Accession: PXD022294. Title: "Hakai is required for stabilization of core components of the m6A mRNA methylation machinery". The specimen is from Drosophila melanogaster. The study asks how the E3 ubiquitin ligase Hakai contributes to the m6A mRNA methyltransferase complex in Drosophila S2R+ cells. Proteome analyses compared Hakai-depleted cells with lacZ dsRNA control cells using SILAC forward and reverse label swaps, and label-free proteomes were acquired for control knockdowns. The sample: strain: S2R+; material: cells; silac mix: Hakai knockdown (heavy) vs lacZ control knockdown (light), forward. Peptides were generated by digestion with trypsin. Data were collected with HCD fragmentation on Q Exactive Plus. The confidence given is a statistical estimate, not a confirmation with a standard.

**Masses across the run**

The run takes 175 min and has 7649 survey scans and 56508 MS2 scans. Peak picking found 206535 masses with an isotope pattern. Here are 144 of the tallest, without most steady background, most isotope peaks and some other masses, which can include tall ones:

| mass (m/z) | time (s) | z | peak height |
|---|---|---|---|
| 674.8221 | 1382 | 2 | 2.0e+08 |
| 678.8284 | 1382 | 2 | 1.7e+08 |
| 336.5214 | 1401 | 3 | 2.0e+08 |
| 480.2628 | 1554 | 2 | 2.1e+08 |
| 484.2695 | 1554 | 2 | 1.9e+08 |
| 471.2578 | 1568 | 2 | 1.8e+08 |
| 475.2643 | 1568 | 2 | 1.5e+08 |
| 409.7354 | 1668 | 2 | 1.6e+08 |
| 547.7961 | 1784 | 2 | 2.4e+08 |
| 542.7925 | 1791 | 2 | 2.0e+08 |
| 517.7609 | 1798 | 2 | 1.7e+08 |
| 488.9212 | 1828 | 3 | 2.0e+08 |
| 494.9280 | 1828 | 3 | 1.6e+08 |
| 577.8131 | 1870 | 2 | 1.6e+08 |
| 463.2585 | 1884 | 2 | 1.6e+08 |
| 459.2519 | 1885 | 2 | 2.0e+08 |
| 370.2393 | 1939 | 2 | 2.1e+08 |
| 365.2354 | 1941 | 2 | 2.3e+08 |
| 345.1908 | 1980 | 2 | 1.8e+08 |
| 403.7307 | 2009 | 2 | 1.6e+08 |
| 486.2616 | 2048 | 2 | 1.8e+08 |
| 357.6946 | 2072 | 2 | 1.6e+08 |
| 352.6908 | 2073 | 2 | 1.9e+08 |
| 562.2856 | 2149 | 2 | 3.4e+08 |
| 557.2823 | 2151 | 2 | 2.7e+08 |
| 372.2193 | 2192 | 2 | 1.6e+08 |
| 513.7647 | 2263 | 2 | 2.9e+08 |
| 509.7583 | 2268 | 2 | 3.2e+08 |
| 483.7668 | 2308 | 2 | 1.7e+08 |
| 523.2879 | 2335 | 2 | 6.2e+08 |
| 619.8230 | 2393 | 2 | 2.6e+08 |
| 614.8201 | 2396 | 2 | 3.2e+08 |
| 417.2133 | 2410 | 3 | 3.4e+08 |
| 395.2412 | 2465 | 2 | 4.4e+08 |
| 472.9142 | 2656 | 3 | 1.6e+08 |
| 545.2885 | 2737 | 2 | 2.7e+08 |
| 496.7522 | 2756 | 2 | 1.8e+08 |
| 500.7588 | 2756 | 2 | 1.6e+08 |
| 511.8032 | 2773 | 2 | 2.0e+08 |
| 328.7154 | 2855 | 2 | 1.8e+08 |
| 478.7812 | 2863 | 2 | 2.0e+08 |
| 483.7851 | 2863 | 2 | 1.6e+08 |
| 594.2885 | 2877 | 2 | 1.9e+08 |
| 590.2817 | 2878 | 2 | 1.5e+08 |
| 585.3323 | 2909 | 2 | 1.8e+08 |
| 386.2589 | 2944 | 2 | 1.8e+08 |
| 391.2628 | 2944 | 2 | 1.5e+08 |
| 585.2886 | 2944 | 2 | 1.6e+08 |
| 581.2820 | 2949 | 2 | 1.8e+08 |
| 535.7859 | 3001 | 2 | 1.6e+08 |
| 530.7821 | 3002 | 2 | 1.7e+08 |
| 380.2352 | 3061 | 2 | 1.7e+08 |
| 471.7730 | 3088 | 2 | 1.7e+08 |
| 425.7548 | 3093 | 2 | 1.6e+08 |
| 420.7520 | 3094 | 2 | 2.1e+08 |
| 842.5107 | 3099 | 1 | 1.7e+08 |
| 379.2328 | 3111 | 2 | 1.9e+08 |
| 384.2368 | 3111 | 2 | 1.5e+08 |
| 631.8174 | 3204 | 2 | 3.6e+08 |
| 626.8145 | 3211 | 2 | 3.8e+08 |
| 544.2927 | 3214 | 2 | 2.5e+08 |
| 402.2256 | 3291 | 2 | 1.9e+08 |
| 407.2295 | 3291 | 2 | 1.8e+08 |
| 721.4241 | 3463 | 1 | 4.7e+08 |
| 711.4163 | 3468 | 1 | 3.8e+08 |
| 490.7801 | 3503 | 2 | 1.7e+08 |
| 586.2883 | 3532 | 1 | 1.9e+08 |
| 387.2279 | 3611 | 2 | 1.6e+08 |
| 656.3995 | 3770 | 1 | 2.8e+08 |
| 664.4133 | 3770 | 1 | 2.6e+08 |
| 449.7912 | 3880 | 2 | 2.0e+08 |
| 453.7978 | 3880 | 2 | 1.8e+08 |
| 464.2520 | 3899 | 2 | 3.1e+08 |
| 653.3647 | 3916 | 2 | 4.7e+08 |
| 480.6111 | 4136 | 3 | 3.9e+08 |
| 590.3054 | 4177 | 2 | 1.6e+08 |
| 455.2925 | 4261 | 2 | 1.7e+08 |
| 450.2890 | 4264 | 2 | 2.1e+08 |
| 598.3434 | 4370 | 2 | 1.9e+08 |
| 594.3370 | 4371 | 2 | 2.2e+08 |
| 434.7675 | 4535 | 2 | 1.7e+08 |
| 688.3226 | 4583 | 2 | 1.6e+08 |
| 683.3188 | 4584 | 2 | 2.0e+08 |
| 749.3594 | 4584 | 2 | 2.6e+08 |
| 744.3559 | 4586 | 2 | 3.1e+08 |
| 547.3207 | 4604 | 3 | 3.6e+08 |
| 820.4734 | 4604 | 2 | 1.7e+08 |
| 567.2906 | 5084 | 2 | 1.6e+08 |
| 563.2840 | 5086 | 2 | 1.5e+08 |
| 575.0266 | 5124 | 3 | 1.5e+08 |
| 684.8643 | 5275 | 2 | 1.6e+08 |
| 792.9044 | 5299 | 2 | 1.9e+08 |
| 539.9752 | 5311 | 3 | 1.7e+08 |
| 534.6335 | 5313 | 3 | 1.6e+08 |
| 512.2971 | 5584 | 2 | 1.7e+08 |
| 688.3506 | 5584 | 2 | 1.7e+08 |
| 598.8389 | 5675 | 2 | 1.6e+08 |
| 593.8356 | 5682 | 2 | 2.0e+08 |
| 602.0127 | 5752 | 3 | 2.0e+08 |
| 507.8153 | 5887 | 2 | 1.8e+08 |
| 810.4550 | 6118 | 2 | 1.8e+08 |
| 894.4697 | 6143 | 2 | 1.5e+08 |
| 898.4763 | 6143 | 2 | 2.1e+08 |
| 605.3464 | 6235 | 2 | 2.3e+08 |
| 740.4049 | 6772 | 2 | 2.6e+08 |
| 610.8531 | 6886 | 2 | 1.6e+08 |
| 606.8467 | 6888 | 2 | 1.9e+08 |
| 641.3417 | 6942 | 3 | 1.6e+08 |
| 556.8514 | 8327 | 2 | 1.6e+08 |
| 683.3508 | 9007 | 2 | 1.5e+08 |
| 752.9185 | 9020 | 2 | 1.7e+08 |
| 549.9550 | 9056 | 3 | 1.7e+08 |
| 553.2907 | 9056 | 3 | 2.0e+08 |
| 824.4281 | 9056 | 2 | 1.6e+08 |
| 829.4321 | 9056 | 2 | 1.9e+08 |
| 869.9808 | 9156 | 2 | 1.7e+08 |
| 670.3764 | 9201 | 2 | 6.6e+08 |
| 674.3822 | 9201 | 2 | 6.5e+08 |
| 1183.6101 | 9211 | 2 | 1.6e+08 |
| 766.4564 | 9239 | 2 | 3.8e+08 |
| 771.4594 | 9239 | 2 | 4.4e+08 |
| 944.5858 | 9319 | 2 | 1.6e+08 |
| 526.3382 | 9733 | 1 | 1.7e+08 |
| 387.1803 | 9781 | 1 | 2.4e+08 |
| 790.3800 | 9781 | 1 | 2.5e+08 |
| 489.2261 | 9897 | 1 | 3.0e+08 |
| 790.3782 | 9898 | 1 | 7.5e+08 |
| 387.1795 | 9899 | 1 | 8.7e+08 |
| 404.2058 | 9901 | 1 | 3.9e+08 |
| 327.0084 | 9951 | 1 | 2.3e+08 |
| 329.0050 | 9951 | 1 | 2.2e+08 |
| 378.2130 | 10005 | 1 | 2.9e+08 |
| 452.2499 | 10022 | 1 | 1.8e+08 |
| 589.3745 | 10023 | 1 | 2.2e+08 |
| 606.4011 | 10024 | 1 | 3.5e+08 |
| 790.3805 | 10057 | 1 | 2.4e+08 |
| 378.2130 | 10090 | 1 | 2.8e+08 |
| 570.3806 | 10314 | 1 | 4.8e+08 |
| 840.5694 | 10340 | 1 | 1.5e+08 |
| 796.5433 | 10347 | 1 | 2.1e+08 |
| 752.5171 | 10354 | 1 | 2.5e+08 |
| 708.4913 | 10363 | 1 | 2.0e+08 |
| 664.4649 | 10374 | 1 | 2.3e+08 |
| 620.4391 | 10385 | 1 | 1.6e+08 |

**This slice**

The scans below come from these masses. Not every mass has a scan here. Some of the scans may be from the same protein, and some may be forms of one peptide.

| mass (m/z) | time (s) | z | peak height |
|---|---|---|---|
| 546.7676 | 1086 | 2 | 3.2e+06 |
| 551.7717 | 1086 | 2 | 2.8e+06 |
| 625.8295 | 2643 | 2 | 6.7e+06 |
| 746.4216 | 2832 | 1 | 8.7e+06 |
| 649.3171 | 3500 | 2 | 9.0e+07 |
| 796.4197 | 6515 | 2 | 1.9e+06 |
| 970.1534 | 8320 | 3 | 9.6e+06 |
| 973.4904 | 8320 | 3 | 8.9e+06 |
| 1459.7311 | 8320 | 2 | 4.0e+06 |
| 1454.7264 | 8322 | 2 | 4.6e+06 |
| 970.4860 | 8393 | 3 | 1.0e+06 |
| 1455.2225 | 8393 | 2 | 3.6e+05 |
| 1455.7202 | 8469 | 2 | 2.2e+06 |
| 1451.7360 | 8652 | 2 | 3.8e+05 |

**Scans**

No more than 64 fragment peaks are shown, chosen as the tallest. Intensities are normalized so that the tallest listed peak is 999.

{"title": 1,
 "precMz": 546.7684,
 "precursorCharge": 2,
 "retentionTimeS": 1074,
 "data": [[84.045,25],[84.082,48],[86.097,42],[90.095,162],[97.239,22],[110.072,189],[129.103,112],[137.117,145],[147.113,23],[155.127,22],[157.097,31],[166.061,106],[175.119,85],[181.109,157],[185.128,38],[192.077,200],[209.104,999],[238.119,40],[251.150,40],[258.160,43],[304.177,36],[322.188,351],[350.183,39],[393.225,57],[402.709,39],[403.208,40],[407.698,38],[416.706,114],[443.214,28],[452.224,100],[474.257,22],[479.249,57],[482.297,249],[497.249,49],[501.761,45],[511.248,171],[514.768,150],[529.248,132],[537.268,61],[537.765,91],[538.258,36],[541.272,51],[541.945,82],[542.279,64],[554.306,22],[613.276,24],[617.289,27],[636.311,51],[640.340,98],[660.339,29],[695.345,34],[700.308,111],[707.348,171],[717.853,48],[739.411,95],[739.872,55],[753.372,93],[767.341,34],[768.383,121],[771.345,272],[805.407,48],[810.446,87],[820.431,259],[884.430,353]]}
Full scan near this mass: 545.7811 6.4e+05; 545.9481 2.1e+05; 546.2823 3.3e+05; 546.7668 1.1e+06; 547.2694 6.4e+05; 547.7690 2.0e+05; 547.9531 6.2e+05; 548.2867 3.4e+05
Peaks accounted for: {"imm. Q-NH3": 84.045, "imm. L/I": 86.097, "imm. H": 110.072, "y1": 175.119, "a2": 181.109, "int LA": 185.128, "b2": 209.104, "int HL": 251.150, "b3-H2O": 304.177, "b3": 322.188, "b4": 393.225, "y8-CH4SO^2": 479.249, "y8^2": 511.248, "p-CH4SO^2": 514.768, "p-H2O^2": 537.765, "p-NH3^2": 538.258, "y4": 613.276, "y5-CH4SO": 636.311, "y5": 700.308, "y6-CH4SO": 707.348, "b7-H2O": 753.372, "y6": 771.345, "y7-CH4SO": 820.431, "y7": 884.430}
Top candidate: AHLASQYM(+15.99)R, 99%
Source protein: Polyadenylate-binding protein (pAbp, P21187)

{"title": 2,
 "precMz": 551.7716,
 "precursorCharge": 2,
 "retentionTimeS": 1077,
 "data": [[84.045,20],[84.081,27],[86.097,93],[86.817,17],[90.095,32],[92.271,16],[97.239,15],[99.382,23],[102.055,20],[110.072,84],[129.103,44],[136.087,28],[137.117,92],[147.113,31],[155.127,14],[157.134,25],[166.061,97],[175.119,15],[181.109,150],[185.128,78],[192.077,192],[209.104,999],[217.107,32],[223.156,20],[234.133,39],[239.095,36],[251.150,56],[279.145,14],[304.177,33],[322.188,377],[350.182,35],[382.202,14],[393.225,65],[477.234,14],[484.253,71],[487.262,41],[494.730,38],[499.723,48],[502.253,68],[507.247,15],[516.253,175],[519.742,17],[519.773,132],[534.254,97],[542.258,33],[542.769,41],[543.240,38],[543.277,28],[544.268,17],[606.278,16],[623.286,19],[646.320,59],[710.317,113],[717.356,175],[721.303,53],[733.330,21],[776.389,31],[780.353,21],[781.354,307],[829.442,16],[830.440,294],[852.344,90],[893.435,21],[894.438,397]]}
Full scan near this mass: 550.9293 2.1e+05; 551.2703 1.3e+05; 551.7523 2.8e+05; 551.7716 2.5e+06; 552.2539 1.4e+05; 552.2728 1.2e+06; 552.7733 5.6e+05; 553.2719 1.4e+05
Compared with scan 1, the neutral mass is about 10.01 Da heavier. Shared peaks include scan 1's b2, b3 and b4. Shifted by that mass: that scan's y1 to 185.128, y4 to 623.286, y5 to 710.317, y6 to 781.354, y7 to 894.438.
Peaks accounted for: {"imm. Q-NH3": 84.045, "imm. L/I": 86.097, "imm. H": 110.072, "a2": 181.109, "y1": 185.128, "b2": 209.104, "int HL-CO": 223.156, "int HL": 251.150, "b3-H2O": 304.177, "b3": 322.188, "b4": 393.225, "y8-CH4SO^2": 484.253, "y8-H2O^2": 507.247, "y8^2": 516.253, "p-CH4SO^2": 519.773, "p-H2O^2": 542.769, "y4": 623.286, "y5-CH4SO": 646.320, "y5": 710.317, "y6-CH4SO": 717.356, "y6": 781.354, "y7-CH4SO": 830.440, "y7": 894.438}
Top candidate: AHLASQYM(+15.99)R(+10.01), 99%
Source protein: Polyadenylate-binding protein (pAbp, P21187)

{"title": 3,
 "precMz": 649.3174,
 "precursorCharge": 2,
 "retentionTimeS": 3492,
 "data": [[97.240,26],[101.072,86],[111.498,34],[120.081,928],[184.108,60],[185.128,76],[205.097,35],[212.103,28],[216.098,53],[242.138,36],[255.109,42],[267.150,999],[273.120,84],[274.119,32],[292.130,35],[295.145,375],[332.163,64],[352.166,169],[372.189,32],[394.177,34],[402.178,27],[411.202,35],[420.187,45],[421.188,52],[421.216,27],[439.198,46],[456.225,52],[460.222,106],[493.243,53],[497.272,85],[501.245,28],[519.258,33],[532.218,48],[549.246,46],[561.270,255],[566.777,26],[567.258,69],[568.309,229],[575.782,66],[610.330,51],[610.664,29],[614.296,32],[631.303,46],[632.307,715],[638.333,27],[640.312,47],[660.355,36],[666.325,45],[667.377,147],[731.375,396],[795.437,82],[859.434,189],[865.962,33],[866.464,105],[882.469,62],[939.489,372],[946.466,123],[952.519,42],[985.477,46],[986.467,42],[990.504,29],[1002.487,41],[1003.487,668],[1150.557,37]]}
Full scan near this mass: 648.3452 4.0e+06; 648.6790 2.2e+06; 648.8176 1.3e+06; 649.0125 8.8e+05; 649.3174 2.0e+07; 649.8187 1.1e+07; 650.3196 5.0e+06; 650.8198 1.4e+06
Peaks accounted for: {"imm. Q": 101.072, "imm. F": 120.081, "y1": 185.128, "int FG": 205.097, "int SQ": 216.098, "int GSQ-H2O": 255.109, "a2": 267.150, "int GSQ": 273.120, "int FGS-H2O": 274.119, "int FGS": 292.130, "b2": 295.145, "y2": 332.163, "b3": 352.166, "int GSQV": 372.189, "a4": 411.202, "int FGSQ": 420.187, "b4-H2O": 421.188, "y7-H2O^2": 421.216, "b4": 439.198, "y3": 460.222, "y9-H2O^2": 493.243, "y4-CH4SO": 497.272, "b5-H2O": 549.246, "y4": 561.270, "y10-H2O^2": 566.777, "b5": 567.258, "y5-CH4SO": 568.309, "y10^2": 575.782, "y5-H2O": 614.296, "y5": 632.307, "a6": 638.333, "p-H2O^2": 640.312, "b6": 666.325, "y6-CH4SO": 667.377, "y6": 731.375, "y7-CH4SO": 795.437, "y7": 859.434, "y8-CH4SO": 882.469, "y9-CH4SO": 939.489, "y8": 946.466, "y9-H2O": 985.477, "y9-NH3": 986.467, "y9": 1003.487, "y10": 1150.557}
Top candidate: FFGSQVATQM(+15.99)R(+10.01), 99%
Source protein: Polyadenylate-binding protein (pAbp, P21187)

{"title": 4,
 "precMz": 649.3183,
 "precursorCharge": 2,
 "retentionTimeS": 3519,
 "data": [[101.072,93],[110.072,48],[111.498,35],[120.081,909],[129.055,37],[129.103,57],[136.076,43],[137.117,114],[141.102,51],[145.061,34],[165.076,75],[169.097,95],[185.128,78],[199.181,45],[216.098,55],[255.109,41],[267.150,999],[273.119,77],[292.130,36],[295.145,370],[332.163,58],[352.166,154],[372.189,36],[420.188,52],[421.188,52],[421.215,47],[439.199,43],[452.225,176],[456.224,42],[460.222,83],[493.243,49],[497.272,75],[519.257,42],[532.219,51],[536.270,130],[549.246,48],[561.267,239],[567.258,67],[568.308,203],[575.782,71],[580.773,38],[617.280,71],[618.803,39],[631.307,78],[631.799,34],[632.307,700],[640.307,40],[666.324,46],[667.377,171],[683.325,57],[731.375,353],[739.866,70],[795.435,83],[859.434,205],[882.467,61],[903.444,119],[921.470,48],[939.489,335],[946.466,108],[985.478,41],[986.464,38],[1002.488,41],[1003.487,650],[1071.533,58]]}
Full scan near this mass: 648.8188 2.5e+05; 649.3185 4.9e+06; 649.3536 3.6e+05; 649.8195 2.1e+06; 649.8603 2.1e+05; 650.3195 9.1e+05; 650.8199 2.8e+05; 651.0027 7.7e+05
The same precursor as scan 3 and at about the same time. The peaks in common include that scan's y3, y4, y5, y6, y7, y8, y9 and y10^2.
Peaks accounted for: {"imm. Q": 101.072, "imm. F": 120.081, "int GS": 145.061, "y1": 185.128, "int SQ": 216.098, "int GSQ-H2O": 255.109, "a2": 267.150, "int GSQ": 273.119, "int FGS": 292.130, "b2": 295.145, "y2": 332.163, "b3": 352.166, "int GSQV": 372.189, "int FGSQ": 420.188, "b4-H2O": 421.188, "y7-H2O^2": 421.215, "b4": 439.199, "y3": 460.222, "y9-H2O^2": 493.243, "y4-CH4SO": 497.272, "b5-H2O": 549.246, "y4": 561.267, "b5": 567.258, "y5-CH4SO": 568.308, "y10^2": 575.782, "y5": 632.307, "p-H2O^2": 640.307, "b6": 666.324, "y6-CH4SO": 667.377, "y6": 731.375, "y7-CH4SO": 795.435, "y7": 859.434, "y8-CH4SO": 882.467, "y9-CH4SO": 939.489, "y8": 946.466, "y9-H2O": 985.478, "y9-NH3": 986.464, "y9": 1003.487}
Top candidate: FFGSQVATQM(+15.99)R(+10.01), 99%
Source protein: Polyadenylate-binding protein (pAbp, P21187)

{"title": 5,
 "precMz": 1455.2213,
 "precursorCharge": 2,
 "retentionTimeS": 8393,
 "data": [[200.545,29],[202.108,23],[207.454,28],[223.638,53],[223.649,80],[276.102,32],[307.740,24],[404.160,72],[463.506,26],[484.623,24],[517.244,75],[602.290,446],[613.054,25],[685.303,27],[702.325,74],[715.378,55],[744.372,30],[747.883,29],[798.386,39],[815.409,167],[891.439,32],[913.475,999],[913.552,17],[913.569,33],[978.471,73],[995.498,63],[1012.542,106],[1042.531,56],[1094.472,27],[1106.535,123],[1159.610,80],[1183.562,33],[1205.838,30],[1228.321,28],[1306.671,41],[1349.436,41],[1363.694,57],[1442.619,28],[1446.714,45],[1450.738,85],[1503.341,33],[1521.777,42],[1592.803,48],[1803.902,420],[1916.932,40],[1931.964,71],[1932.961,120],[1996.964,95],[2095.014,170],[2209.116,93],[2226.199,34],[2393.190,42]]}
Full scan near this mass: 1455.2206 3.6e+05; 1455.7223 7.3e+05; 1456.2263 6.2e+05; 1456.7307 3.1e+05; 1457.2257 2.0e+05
Peaks accounted for: {"b2": 276.102, "b3": 404.160, "b4": 517.244, "y5": 602.290, "b6-NH3": 685.303, "b6": 702.325, "y6": 715.378, "b7-NH3": 798.386, "b7": 815.409, "y8": 913.475, "b8": 978.471, "y9": 1012.542, "b9-CH4SO": 1042.531, "b9": 1106.535, "y10": 1159.610, "y11": 1306.671, "y12": 1363.694, "p-NH3^2": 1446.714, "y13": 1450.738, "y14": 1521.777, "y15": 1592.803, "y17": 1803.902, "y18": 1931.964, "b18-CH4SO": 1932.961, "b18": 1996.964, "y19": 2095.014, "y22": 2393.190}
Top candidate: M(+15.99)QQLGQIYQPNAASGFFVPTLPSNQ(+0.98)R, 65% / M(+15.99)QQLGQIYQPNAASGFFVPTLPSN(+0.98)QR, 30%
Source protein: Polyadenylate-binding protein (pAbp, P21187)

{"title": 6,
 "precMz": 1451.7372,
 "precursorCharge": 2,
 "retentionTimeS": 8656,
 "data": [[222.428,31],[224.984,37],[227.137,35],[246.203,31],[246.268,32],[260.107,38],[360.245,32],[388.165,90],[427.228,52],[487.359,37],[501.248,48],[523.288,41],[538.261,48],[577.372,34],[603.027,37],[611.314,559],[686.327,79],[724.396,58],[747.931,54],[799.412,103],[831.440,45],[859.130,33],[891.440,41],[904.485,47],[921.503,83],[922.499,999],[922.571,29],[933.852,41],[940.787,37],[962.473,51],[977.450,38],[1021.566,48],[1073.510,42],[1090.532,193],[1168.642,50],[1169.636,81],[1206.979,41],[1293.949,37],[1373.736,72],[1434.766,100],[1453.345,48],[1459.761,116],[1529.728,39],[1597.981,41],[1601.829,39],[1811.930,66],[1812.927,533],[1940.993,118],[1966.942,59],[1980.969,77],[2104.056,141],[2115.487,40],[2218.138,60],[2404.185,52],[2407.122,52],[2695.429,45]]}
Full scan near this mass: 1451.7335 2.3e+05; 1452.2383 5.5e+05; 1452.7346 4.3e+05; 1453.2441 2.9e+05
Peaks accounted for: {"b2": 260.107, "b3": 388.165, "y3": 427.228, "b4": 501.248, "y5": 611.314, "b6": 686.327, "y6": 724.396, "b7": 799.412, "y8-H2O": 904.485, "y8": 922.499, "b8": 962.473, "y9": 1021.566, "b9-NH3": 1073.510, "b9": 1090.532, "y10": 1168.642, "y13": 1459.761, "y15": 1601.829, "y17": 1812.927, "y18": 1940.993, "b18": 1980.969, "y19": 2104.056}
Top candidate: MQQLGQIYQPNAASGFFVPTLPSNQR(+10.01), 99%
Source protein: Polyadenylate-binding protein (pAbp, P21187)

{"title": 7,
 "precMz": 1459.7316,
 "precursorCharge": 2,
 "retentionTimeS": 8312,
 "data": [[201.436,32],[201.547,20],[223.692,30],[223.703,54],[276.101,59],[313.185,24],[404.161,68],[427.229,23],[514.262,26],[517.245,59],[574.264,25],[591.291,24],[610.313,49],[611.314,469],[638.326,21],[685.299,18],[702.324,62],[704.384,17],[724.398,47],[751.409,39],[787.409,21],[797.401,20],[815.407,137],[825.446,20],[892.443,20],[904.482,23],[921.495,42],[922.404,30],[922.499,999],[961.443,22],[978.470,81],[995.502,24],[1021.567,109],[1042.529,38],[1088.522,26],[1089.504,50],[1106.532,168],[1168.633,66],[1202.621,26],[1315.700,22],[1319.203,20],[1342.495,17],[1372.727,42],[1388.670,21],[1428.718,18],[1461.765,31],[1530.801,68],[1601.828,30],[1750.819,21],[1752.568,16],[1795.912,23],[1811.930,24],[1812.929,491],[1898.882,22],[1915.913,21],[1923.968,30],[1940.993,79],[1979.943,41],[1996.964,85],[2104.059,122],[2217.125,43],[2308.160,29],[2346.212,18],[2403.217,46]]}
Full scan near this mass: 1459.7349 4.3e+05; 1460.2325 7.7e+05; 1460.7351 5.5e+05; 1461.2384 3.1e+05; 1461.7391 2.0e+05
Compared with scan 6, the neutral mass is about 15.99 Da heavier. The peaks in common include that scan's y6, y8, y9, y10, y15, y17, y18 and y19. Shifted by that mass: that scan's b2 to 276.101, b3 to 404.161, b4 to 517.245, b6 to 702.324, b7 to 815.407.
Peaks accounted for: {"b2": 276.101, "y2": 313.185, "b3": 404.161, "y3": 427.229, "y4": 514.262, "b4": 517.245, "b5": 574.264, "y5": 611.314, "b6-CH4SO": 638.326, "b6-NH3": 685.299, "b6": 702.324, "y6": 724.398, "b7-CH4SO": 751.409, "a7": 787.409, "b7-H2O": 797.401, "b7": 815.407, "y7": 825.446, "y8-H2O": 904.482, "y8": 922.499, "b8-NH3": 961.443, "b8": 978.470, "y9": 1021.567, "b9-CH4SO": 1042.529, "b9-H2O": 1088.522, "b9-NH3": 1089.504, "b9": 1106.532, "y10": 1168.633, "y11": 1315.700, "y12": 1372.727, "b12": 1388.670, "y14": 1530.801, "y15": 1601.828, "b16": 1750.819, "y17-NH3": 1795.912, "y17": 1812.929, "y18-NH3": 1923.968, "y18": 1940.993, "b18-NH3": 1979.943, "b18": 1996.964, "y19": 2104.059, "y20": 2217.125, "b21": 2308.160}
Top candidate: M(+15.99)QQLGQIYQPNAASGFFVPTLPSNQR(+10.01), 99%
Source protein: Polyadenylate-binding protein (pAbp, P21187)

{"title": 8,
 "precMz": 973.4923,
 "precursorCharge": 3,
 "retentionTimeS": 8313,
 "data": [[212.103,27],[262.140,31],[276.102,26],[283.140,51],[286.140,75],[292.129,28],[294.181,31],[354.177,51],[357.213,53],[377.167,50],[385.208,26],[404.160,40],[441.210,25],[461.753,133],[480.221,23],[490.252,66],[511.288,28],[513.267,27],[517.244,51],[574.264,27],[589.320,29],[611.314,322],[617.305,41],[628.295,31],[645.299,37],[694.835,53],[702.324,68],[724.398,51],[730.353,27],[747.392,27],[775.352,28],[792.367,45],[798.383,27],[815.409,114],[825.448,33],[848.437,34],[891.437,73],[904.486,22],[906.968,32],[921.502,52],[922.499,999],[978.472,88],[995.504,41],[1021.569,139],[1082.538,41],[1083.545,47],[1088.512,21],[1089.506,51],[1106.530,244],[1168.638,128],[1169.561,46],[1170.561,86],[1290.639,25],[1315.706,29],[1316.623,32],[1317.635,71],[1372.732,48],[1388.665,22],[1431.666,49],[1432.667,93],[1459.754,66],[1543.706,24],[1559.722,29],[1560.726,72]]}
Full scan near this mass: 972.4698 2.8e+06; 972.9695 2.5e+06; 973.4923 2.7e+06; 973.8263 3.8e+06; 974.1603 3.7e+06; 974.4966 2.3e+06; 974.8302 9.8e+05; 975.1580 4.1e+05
Same neutral mass as scan 7, at another charge and at about the same time. The peaks in common include that scan's y5, y6, y7, y8, y9, y10, y11 and y12.
Peaks accounted for: {"b2-CH4SO": 212.103, "b2": 276.102, "int PNA": 283.140, "int YQ": 292.129, "int PNAA": 354.177, "b3": 404.160, "int PNAAS": 441.210, "y8^2": 461.753, "y9^2": 511.288, "b4": 517.244, "b5": 574.264, "y5": 611.314, "b6": 702.324, "y6": 724.398, "b7-NH3": 798.383, "b7": 815.409, "y7": 825.448, "y8-H2O": 904.486, "y17^2": 906.968, "y8": 922.499, "b8": 978.472, "y9": 1021.569, "b9-H2O": 1088.512, "b9-NH3": 1089.506, "b9": 1106.530, "y10": 1168.638, "y11": 1315.706, "b11": 1317.635, "y12": 1372.732, "b12": 1388.665, "y13": 1459.754}
Top candidate: M(+15.99)QQLGQIYQPNAASGFFVPTLPSNQR(+10.01), 99%
Source protein: Polyadenylate-binding protein (pAbp, P21187)

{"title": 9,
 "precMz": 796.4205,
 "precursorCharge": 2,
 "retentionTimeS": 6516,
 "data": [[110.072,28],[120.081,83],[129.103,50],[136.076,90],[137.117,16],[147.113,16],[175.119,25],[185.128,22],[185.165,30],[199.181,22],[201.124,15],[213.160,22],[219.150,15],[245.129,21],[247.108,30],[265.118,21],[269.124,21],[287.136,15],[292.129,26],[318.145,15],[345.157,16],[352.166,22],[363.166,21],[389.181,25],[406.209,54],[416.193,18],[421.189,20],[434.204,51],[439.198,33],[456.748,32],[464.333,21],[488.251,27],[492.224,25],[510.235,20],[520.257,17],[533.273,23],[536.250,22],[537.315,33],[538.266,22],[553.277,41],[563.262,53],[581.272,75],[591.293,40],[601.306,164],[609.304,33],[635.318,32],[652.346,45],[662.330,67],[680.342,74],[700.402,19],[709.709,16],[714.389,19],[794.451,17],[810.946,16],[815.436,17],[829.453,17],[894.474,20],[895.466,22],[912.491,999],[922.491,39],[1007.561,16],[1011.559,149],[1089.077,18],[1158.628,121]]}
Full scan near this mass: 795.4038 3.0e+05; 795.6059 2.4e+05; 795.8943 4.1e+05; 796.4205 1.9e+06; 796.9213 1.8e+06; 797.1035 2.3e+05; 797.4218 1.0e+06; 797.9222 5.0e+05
Peaks accounted for: {"imm. F": 120.081, "y1": 175.119, "b4-H2O": 269.124, "b4": 287.136, "int SGF": 292.129, "int GFF": 352.166, "int ASGF": 363.166, "a5": 406.209, "b5-H2O": 416.193, "b5": 434.204, "int SGFF": 439.198, "y8^2": 456.748, "a6": 553.277, "b6-H2O": 563.262, "b6": 581.272, "y5": 601.306, "a7": 652.346, "b7-H2O": 662.330, "b7": 680.342, "y6": 714.389, "y7": 815.436, "y8-H2O": 894.474, "y8-NH3": 895.466, "y8": 912.491, "y9": 1011.559, "y10": 1158.628}
Top candidate: AASGFFVPTLPSNQR, 99%
Source protein: Polyadenylate-binding protein (pAbp, P21187)

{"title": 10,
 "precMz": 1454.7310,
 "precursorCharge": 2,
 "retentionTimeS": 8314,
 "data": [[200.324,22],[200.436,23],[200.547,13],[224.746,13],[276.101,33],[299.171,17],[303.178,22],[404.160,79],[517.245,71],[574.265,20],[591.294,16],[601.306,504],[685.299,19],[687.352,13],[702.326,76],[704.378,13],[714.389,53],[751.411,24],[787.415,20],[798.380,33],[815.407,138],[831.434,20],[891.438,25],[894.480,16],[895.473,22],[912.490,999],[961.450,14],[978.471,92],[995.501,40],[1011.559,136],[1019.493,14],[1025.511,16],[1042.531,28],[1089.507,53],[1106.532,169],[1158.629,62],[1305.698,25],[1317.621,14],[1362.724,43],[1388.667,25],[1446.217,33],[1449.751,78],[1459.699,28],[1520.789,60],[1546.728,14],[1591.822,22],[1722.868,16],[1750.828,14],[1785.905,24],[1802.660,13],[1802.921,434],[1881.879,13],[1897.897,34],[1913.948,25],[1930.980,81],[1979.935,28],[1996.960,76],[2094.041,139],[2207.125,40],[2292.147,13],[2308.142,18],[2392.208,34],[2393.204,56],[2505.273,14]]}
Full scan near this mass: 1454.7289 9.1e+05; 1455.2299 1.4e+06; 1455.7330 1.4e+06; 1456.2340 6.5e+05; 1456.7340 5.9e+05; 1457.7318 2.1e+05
Compared with scan 7, the neutral mass is about 10.00 Da lighter. The peaks in common include scan 7's b6, b7, b8, b9, b12, b16, b18 and b21. Moved by the same mass: scan 7's y2 to 303.178, y5 to 601.306, y6 to 714.389, y8 to 912.490, y9 to 1011.559.
Peaks accounted for: {"b2": 276.101, "int QLG": 299.171, "y2": 303.178, "b3": 404.160, "b4": 517.245, "b5": 574.265, "y5": 601.306, "b6-NH3": 685.299, "b6": 702.326, "y6": 714.389, "b7-CH4SO": 751.411, "y15-H2O^2": 787.415, "b7-NH3": 798.380, "b7": 815.407, "y8-H2O": 894.480, "y8": 912.490, "b8-NH3": 961.450, "b8": 978.471, "y9": 1011.559, "b9-CH4SO": 1042.531, "b9-NH3": 1089.507, "b9": 1106.532, "y10": 1158.629, "y11": 1305.698, "b11": 1317.621, "y12": 1362.724, "b12": 1388.667, "p-NH3^2": 1446.217, "y13": 1449.751, "b13": 1459.699, "y14": 1520.789, "b14": 1546.728, "y15": 1591.822, "b16": 1750.828, "y17-NH3": 1785.905, "y17": 1802.921, "b17": 1897.897, "y18-NH3": 1913.948, "y18": 1930.980, "b18-NH3": 1979.935, "b18": 1996.960, "y20": 2207.125, "b21": 2308.142, "y22": 2392.208, "y22+i": 2393.204, "y23": 2505.273}
Top candidate: M(+15.99)QQLGQIYQPNAASGFFVPTLPSNQR, 99%
Source protein: Polyadenylate-binding protein (pAbp, P21187)

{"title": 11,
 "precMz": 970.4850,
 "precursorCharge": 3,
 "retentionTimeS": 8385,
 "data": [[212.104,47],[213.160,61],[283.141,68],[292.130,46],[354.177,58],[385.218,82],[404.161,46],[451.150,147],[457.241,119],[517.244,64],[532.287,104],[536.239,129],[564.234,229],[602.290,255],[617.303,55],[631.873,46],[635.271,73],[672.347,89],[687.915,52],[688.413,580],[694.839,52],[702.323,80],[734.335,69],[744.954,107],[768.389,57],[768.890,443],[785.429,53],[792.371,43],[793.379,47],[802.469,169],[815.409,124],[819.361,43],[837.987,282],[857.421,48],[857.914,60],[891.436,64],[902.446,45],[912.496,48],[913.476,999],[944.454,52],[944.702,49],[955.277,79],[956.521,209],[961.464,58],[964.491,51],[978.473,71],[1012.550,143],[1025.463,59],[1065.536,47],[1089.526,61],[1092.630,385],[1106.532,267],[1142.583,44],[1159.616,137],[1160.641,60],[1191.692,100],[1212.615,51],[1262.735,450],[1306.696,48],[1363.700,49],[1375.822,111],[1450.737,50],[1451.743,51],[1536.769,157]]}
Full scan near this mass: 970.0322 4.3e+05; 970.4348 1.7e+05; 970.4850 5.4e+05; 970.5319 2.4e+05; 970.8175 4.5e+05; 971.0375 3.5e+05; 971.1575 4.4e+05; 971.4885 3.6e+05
Against scan 10, the neutral mass is about 0.99 Da heavier. Recurring here: scan 10's b3, b4, b6, b7, b8 and b9. Moved by the same mass: that scan's y5 to 602.290, y8 to 913.476, y9 to 1012.550, y10 to 1159.616, y12 to 1363.700.
Peaks accounted for: {"b2-CH4SO": 212.104, "int PNA": 283.141, "int SGF": 292.130, "int PNAA": 354.177, "b3": 404.161, "y8^2": 457.241, "b4": 517.244, "y5": 602.290, "b6": 702.323, "b7": 815.409, "y8": 913.476, "b8": 978.473, "y9": 1012.550, "b9": 1106.532, "y10-NH3": 1142.583, "y10": 1159.616, "y12": 1363.700, "y13": 1450.737, "y13+i": 1451.743}
Top candidate: M(+15.99)QQLGQIYQPNAASGFFVPTLPSNQ(+0.98)R, 80% / M(+15.99)QQLGQIYQPNAASGFFVPTLPSN(+0.98)QR, 15%
Source protein: Polyadenylate-binding protein (pAbp, P21187)

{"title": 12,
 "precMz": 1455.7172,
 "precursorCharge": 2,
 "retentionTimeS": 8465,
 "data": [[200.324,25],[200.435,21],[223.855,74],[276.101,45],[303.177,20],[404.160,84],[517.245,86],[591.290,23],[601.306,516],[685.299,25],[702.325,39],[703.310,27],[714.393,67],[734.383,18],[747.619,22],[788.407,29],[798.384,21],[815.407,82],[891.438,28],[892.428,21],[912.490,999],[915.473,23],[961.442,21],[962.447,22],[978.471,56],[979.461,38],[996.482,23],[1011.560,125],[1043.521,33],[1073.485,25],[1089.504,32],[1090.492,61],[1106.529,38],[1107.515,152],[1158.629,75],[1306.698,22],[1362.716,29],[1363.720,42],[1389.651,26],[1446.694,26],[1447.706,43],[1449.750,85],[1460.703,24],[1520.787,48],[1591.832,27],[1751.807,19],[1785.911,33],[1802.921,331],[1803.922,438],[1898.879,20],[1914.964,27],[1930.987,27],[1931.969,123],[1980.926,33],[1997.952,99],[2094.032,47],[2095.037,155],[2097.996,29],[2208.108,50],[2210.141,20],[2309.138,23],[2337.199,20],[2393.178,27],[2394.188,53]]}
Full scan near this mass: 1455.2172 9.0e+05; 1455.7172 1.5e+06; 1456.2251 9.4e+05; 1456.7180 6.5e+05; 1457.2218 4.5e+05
Peaks accounted for: {"b2": 276.101, "y2": 303.177, "b3": 404.160, "b4": 517.245, "y5": 601.306, "b6-NH3": 685.299, "b6": 702.325, "y6": 714.393, "b7-NH3": 798.384, "b7": 815.407, "y8": 912.490, "b8-NH3": 961.442, "b8-NH3+i": 962.447, "b8": 978.471, "y9": 1011.560, "b9-CH4SO": 1043.521, "b9-H2O": 1089.504, "b9-NH3": 1090.492, "b9": 1107.515, "y10": 1158.629, "y12": 1362.716, "y12+i": 1363.720, "b12": 1389.651, "p-NH3^2": 1446.694, "y13": 1449.750, "y14": 1520.787, "y15": 1591.832, "b16": 1751.807, "y17": 1802.921, "y17+i": 1803.922, "b17": 1898.879, "y18": 1931.969, "b18-NH3": 1980.926, "b18": 1997.952, "y20": 2208.108, "b21": 2309.138, "y22": 2393.178, "y22+i": 2394.188}
Top candidate: M(+15.99)QQLGQIYQ(+0.98)PNAASGFFVPTLPSNQR as its M+1 isotope, 80% / M(+15.99)QQLGQIYQPN(+0.98)AASGFFVPTLPSNQR as its M+1 isotope, 10%
Source protein: Polyadenylate-binding protein (pAbp, P21187)

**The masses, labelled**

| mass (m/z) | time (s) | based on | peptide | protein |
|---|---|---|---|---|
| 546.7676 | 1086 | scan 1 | AHLASQYM(+15.99)R | pAbp |
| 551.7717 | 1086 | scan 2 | AHLASQYM(+15.99)R(+10.01) | pAbp |
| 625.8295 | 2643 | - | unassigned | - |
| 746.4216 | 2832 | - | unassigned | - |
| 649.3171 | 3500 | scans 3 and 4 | FFGSQVATQM(+15.99)R(+10.01) | pAbp |
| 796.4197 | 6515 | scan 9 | AASGFFVPTLPSNQR | pAbp |
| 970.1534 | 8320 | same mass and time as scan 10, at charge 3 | M(+15.99)QQLGQIYQPNAASGFFVPTLPSNQR | pAbp |
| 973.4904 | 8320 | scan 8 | M(+15.99)QQLGQIYQPNAASGFFVPTLPSNQR(+10.01) | pAbp |
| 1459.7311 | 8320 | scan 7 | M(+15.99)QQLGQIYQPNAASGFFVPTLPSNQR(+10.01) | pAbp |
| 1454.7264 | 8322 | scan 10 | M(+15.99)QQLGQIYQPNAASGFFVPTLPSNQR | pAbp |
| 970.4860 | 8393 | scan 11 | M(+15.99)QQLGQIYQPNAASGFFVPTLPSNQ(+0.98)R (site uncertain) | pAbp |
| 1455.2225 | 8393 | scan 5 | M(+15.99)QQLGQIYQPNAASGFFVPTLPSNQ(+0.98)R (site uncertain) | pAbp |
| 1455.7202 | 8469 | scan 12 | M(+15.99)QQLGQIYQ(+0.98)PNAASGFFVPTLPSNQR as its M+1 isotope (uncertain) | pAbp |
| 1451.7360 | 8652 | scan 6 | MQQLGQIYQPNAASGFFVPTLPSNQR(+10.01) | pAbp |

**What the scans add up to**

- Scans 1, 2, 3, 4, 5, 6, 7, 8, 9, 10, 11 and 12: 4 peptides of Polyadenylate-binding protein (pAbp, P21187). These scans cover residues 370-378 and 385-421 of its 634 residues.